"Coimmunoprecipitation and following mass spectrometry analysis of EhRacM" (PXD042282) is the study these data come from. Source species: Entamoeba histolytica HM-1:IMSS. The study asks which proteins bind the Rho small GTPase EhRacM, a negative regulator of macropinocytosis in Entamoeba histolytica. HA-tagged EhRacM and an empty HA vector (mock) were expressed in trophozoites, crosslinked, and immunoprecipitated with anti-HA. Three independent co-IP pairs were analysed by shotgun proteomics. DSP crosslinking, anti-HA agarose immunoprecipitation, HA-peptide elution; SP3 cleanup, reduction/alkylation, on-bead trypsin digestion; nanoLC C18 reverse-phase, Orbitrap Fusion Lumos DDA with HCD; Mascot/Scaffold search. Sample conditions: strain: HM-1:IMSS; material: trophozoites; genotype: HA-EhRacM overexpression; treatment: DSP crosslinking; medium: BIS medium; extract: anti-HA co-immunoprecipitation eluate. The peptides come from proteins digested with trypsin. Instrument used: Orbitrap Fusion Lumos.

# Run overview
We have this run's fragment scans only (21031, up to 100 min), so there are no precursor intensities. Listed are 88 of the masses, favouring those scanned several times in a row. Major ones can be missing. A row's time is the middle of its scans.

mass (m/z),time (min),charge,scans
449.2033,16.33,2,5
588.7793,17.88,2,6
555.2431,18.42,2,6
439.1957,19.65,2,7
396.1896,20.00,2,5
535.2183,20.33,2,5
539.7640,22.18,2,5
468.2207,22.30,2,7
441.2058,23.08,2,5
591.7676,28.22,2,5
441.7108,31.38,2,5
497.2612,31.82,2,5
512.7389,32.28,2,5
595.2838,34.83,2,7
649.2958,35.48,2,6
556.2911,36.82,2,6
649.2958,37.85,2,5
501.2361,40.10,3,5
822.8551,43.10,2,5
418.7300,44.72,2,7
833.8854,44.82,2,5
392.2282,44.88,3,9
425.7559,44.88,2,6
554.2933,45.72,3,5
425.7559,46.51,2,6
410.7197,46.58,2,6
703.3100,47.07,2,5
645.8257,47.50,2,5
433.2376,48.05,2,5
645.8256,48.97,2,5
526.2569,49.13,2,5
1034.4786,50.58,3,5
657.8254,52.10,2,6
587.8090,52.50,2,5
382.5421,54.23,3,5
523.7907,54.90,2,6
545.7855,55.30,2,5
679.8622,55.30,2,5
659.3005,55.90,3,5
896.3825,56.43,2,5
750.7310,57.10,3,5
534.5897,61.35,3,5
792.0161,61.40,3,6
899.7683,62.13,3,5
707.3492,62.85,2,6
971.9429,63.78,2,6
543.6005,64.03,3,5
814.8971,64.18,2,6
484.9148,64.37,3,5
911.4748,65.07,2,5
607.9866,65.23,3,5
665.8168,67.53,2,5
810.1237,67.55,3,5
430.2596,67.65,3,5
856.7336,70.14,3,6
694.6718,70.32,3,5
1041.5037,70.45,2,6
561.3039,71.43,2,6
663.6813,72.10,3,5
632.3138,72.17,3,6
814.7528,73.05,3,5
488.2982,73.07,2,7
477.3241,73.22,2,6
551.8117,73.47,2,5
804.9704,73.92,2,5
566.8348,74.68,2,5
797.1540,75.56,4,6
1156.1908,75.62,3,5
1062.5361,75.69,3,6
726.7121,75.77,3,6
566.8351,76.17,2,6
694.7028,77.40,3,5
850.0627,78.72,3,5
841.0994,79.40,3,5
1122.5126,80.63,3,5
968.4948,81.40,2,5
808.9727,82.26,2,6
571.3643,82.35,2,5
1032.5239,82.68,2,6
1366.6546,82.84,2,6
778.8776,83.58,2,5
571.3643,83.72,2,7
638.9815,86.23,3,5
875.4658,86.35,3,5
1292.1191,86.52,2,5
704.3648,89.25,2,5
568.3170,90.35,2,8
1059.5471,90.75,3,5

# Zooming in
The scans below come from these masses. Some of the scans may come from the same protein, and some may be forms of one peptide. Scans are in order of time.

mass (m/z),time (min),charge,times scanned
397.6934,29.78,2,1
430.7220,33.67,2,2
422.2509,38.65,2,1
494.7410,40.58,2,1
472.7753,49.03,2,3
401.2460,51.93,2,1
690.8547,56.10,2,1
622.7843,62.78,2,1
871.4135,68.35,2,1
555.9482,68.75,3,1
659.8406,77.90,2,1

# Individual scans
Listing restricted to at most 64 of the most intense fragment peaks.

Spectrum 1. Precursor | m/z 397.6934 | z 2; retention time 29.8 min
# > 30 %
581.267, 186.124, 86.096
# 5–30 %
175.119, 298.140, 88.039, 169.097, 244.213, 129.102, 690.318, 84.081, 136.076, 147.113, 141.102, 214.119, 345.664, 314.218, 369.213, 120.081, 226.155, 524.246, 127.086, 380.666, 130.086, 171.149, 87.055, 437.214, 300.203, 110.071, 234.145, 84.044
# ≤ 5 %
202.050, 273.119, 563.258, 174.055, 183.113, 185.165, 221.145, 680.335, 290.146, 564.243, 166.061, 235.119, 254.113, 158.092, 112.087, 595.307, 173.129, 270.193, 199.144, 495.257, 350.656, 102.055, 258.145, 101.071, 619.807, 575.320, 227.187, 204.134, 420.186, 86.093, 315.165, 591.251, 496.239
Likeliest peptide: NVGSFDR (99%)
Annotation:
y1 175.12
y2 290.15
y3 437.21
y4 524.25
y5 581.27
y6 680.34
b2 214.12
y1-NH3 158.09
y2-NH3 273.12
y3-NH3 420.19
y5-H2O 563.26
y5-NH3 564.24
b3-NH3 254.11
a1 87.06
a2 186.12
D immonium 88.04
R-NH3 immonium 112.09
F immonium 120.08

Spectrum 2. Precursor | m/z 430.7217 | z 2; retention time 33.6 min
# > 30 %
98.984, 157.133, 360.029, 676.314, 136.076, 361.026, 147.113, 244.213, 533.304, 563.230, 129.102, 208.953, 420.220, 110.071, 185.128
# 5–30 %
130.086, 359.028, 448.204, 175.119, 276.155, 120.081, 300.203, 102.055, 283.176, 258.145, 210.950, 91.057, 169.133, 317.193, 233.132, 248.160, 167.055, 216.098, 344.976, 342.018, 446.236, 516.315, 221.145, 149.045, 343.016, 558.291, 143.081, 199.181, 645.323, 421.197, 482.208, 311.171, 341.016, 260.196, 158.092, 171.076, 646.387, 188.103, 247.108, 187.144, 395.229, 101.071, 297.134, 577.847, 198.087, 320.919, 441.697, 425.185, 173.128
Likeliest peptide: ALLDGDEK (99%)
Annotation:
y1 147.11
y2 276.16
y4 448.20
y5 563.23
y6 676.31
b2 185.13
y1-H2O 129.10
y1-NH3 130.09
y2-H2O 258.15
b4-H2O 395.23
a2 157.13
E immonium 102.06

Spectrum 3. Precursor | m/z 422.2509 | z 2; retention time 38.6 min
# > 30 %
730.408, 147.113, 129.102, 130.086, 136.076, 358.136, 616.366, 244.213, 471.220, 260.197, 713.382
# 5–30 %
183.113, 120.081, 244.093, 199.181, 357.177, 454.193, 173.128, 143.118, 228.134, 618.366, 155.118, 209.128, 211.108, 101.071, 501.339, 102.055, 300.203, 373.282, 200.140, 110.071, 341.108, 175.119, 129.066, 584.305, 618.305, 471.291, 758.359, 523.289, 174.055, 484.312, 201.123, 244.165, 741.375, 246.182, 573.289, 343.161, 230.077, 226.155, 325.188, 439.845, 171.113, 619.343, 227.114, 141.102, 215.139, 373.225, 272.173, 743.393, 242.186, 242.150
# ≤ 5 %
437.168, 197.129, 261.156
Likeliest peptide: LNDQIIK (99%)
Annotation:
y1 147.11
y2 260.20
y3 373.28
y4 501.34
y5 616.37
y6 730.41
b2 228.13
b3 343.16
b4 471.22
b5 584.31
y1-H2O 129.10
y1-NH3 130.09
y2-H2O 242.19
y4-NH3 484.31
y6-NH3 713.38
b2-NH3 211.11
b4-NH3 454.19
a2 200.14
int. ND 230.08
int. QI 242.15
int. DQ 244.09
int. DQI 357.18
int. NDQ 358.14
Q immonium 101.07

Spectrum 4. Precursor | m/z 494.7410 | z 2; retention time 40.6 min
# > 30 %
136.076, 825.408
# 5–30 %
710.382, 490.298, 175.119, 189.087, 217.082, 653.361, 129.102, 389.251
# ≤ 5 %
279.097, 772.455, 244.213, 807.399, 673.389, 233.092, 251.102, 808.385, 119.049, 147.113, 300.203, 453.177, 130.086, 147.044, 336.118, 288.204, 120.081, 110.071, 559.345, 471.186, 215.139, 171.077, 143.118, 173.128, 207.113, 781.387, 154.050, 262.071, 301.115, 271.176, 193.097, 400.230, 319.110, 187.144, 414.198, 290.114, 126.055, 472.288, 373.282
Likeliest peptide: YN[Deamidated]GYTTLR (99%)
Annotation:
y1 175.12
y2 288.20
y3 389.25
y4 490.30
y5 653.36
y6 710.38
y7 825.41
b2 279.10
b3 336.12
y2-NH3 271.18
y4-H2O 472.29
y7-H2O 807.40
y7-NH3 808.39
b2-NH3 262.07
a2 251.10
int. TL-CO 187.14
int. TL 215.14
Y immonium 136.08

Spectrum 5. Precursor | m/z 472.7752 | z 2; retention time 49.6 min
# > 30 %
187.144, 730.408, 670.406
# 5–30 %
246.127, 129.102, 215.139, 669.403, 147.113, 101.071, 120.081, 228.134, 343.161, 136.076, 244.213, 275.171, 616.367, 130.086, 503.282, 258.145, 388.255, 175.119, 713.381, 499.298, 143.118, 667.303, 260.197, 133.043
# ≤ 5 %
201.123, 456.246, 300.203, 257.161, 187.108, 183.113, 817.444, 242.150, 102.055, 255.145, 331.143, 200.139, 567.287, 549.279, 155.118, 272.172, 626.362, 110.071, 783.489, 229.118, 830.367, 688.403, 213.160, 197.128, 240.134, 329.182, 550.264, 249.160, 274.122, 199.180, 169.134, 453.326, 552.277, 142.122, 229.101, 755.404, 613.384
Likeliest peptide: TLNLDIQK (99%)
Annotation:
y1 147.11
y2 275.17
y3 388.26
y4 503.28
y5 616.37
y6 730.41
b2 215.14
b3 329.18
y1-H2O 129.10
y1-NH3 130.09
y2-H2O 257.16
y2-NH3 258.15
y6-NH3 713.38
b2-H2O 197.13
a2 187.14
int. LN-CO 200.14
int. LD-CO 201.12
int. LN 228.13
int. LD 229.12
int. IQ 242.15
int. NLD 343.16
int. LNLD 456.25
Q immonium 101.07

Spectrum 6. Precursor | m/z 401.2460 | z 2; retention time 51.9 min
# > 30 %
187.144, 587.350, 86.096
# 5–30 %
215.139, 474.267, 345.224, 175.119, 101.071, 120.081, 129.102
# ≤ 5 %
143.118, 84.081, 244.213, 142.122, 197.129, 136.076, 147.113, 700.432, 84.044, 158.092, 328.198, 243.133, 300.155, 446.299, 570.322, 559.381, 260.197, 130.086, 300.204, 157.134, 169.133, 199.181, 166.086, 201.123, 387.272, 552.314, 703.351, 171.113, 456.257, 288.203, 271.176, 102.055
Likeliest peptide: TILEGLR (99%)
Annotation:
y1 175.12
y2 288.20
y3 345.22
y4 474.27
y5 587.35
y6 700.43
b2 215.14
y1-NH3 158.09
y2-NH3 271.18
y3-NH3 328.20
y4-H2O 456.26
y5-NH3 570.32
b2-H2O 197.13
a2 187.14
int. GL-CO 143.12
int. GL 171.11
int. LE 243.13
int. LEG 300.16
E-H2O immonium 84.04
L/I immonium 86.10
E immonium 102.06

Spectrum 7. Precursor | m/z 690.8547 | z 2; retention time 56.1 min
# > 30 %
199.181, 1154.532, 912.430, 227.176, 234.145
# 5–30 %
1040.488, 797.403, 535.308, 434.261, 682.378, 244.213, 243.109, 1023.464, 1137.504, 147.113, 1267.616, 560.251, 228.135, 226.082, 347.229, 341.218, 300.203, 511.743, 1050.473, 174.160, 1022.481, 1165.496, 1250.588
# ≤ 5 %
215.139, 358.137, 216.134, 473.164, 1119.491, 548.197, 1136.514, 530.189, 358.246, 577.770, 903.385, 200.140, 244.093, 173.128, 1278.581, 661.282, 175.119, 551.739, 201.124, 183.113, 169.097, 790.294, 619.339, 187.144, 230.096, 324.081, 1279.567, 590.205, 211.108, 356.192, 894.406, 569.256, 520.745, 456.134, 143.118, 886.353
Likeliest peptide: ILNQDDFTSISK (99%)
Annotation:
y1 147.11
y2 234.15
y3 347.23
y4 434.26
y5 535.31
y6 682.38
y7 797.40
y8 912.43
y9 1040.49
y9²⁺ 520.75
y10 1154.53
y10²⁺ 577.77
y11 1267.62
b2 227.18
b3 341.22
y2-H2O 216.13
y9-H2O 1022.48
y9-NH3 1023.46
y9-H2O²⁺ 511.74
y10-H2O 1136.51
y10-NH3 1137.50
y10-NH3²⁺ 569.26
y11-NH3 1250.59
a2 199.18
int. SI-CO 173.13
int. SI-H2O 183.11
int. LN-CO 200.14
int. SI 201.12
int. LN 228.14
int. NQ 243.11
int. QD 244.09
int. LNQ 356.19
int. NQD 358.14
int. NQDD 473.16

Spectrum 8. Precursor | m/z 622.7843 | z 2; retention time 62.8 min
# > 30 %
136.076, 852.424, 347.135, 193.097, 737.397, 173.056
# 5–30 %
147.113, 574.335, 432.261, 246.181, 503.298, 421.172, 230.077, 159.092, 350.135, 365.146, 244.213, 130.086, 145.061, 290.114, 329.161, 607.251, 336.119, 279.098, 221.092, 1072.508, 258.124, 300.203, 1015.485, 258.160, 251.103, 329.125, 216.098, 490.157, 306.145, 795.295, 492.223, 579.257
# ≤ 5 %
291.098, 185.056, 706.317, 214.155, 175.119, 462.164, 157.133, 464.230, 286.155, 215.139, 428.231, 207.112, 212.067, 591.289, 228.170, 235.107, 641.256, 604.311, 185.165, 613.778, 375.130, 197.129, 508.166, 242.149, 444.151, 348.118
Likeliest peptide: GDGYDYAAWVK (99%)
Annotation:
y1 147.11
y2 246.18
y3 432.26
y4 503.30
y5 574.34
y6 737.40
y7 852.42
y8 1015.49
y9 1072.51
b2 173.06
b3 230.08
b5 508.17
y1-NH3 130.09
y2-H2O 228.17
b3-H2O 212.07
b4-H2O 375.13
b5-H2O 490.16
b8-H2O 795.30
a2 145.06
p-H2O²⁺ 613.78
int. GY-CO 193.10
int. YA-CO 207.11
int. GY 221.09
int. YA 235.11
int. YD-CO 251.10
int. AW 258.12
int. WV-CO 258.16
int. YD 279.10
int. WV 286.16
int. YAA 306.15
int. AAW 329.16
int. DGY 336.12
int. DYA 350.14
int. DYAA 421.17
int. AAWV 428.23
int. YAAW 492.22
Y immonium 136.08
W immonium 159.09

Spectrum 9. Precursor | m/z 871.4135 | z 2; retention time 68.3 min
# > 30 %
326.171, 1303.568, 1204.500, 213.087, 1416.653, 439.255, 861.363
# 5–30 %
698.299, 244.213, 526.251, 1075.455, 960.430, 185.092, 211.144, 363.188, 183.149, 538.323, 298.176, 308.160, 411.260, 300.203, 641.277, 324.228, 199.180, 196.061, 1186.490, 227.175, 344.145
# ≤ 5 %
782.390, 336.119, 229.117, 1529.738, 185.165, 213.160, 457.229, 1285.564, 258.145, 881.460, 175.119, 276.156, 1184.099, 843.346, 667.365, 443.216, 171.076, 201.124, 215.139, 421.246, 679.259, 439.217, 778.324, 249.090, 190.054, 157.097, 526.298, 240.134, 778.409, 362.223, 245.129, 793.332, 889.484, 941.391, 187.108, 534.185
Likeliest peptide: DPIIVEDVYGDYSEK (99%)
Annotation:
y2 276.16
y3 363.19
y4 526.25
y5 641.28
y6 698.30
y7 861.36
y8 960.43
y9 1075.46
y10 1204.50
y11 1303.57
y12 1416.65
y13 1529.74
b2 213.09
b3 326.17
b4 439.26
b5 538.32
b6 667.37
b7 782.39
b8 881.46
y2-H2O 258.15
y7-H2O 843.35
y10-H2O 1186.49
y11-H2O 1285.56
b3-H2O 308.16
b4-H2O 421.25
a2 185.09
a3 298.18
a4 411.26
int. PI-CO 183.15
int. IV-CO 185.17
int. II-CO 199.18
int. VE-CO 201.12
int. PI 211.14
int. IV 213.16
int. II 227.18
int. VE 229.12
int. PII 324.23
int. YGD 336.12
int. VED 344.15
int. VEDV 443.22
int. IVED 457.23

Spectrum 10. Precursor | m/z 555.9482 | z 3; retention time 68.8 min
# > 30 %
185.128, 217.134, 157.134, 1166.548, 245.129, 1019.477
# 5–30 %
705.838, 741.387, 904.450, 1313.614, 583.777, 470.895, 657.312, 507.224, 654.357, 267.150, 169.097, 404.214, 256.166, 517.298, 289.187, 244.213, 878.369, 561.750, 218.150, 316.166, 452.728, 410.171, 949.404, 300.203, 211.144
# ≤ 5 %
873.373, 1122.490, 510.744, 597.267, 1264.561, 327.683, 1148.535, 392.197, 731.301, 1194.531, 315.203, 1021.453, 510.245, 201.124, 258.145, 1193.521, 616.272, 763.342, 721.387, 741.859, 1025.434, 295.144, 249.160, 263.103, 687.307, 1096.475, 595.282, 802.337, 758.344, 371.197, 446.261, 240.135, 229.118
Likeliest peptide: IAAPFFDYSHLDAAK (99%)
Annotation:
y2 218.15
y3 289.19
y4 404.21
y5 517.30
y6 654.36
y6²⁺ 327.68
y7 741.39
y7²⁺ 371.20
y8 904.45
y8²⁺ 452.73
y9 1019.48
y9²⁺ 510.25
y10 1166.55
y10²⁺ 583.78
y11 1313.61
y11²⁺ 657.31
y12²⁺ 705.84
y12³⁺ 470.90
b2 185.13
b3 256.17
y2-NH3 201.12
y10-H2O 1148.54
a2 157.13
int. AP 169.10
int. PF-CO 217.13
int. LD 229.12
int. AAP 240.14
int. PF 245.13
int. FD 263.10
int. FF-CO 267.15
int. FF 295.14
int. APF 316.17
int. PFF 392.20
int. FFD 410.17
int. PFFD 507.22
y9²⁺ M+1 510.74

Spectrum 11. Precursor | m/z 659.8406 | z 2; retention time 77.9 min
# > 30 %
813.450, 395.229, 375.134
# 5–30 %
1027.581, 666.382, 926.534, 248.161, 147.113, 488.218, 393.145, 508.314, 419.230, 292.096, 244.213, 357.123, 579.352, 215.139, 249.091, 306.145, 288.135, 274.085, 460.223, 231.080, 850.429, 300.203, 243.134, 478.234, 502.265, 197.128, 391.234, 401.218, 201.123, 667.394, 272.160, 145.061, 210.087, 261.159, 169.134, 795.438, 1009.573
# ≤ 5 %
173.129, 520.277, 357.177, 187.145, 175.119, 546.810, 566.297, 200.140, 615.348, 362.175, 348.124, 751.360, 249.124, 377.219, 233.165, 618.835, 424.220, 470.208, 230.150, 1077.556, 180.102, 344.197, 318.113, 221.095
Likeliest peptide: GSM[Oxidation]TIFSAIFTK (99%)
Annotation:
y1 147.11
y2 248.16
y3 395.23
y4 508.31
y5 579.35
y6 666.38
y7 813.45
y8 926.53
y9 1027.58
b2 145.06
b3 292.10
b4 393.15
y2-H2O 230.15
y3-H2O 377.22
y7-H2O 795.44
y9-H2O 1009.57
b3-H2O 274.09
b4-H2O 375.13
b5-H2O 488.22
int. TI-CO 187.15
int. TI-H2O 197.13
int. TI 215.14
int. M[Oxidation]T-CO 221.10
int. M[Oxidation]T-H2O 231.08
int. IF-CO 233.17
int. M[Oxidation]T 249.09
int. FT 249.12
int. IF 261.16
int. SAI 272.16
int. FSA-H2O 288.14
int. FSA 306.15
int. M[Oxidation]TI 362.18
int. IFSA 419.23
Further peaks fit a co-eluting peptide: LENIVDDLFNK/2 at m/z 660.35, with b2 243.13, b3 357.18, y6 751.36, y7 850.43, y9 1077.56

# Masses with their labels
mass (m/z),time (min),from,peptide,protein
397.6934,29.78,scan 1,NVGSFDR,Uncharacterized protein (C4M783)
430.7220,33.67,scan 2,ALLDGDEK,Integral membrane protein (B1N2N7)
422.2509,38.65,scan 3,LNDQIIK,Uncharacterized protein (C4M783)
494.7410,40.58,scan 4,YN[Deamidated]GYTTLR,Uncharacterized protein (C4M783)
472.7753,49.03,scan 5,TLNLDIQK,Uncharacterized protein (C4M783)
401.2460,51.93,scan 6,TILEGLR,Integral membrane protein (B1N2N7)
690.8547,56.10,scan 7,ILNQDDFTSISK,Uncharacterized protein (C4M783)
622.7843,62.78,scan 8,GDGYDYAAWVK,"Calponin homology domain protein, putative (C4LWU6)"
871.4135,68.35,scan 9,DPIIVEDVYGDYSEK,Integral membrane protein (B1N2N7)
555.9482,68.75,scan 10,IAAPFFDYSHLDAAK,Integral membrane protein (B1N2N7)
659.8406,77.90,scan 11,GSM[Oxidation]TIFSAIFTK,Integral membrane protein (B1N2N7)

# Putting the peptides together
- Scans 1, 3, 4, 5 and 7: 5 peptides of Uncharacterized protein (EHI_044360, C4M783). These scans cover residues 44-51, 79-86, 152-163, 173-179 and 182-188 of its 262 residues.
- Scans 2, 6, 9, 10 and 11: 5 peptides of Integral membrane protein (EHI_092680, B1N2N7). These scans cover residues 128-139, 175-189, 312-318, 370-384 and 391-398 of its 400 residues.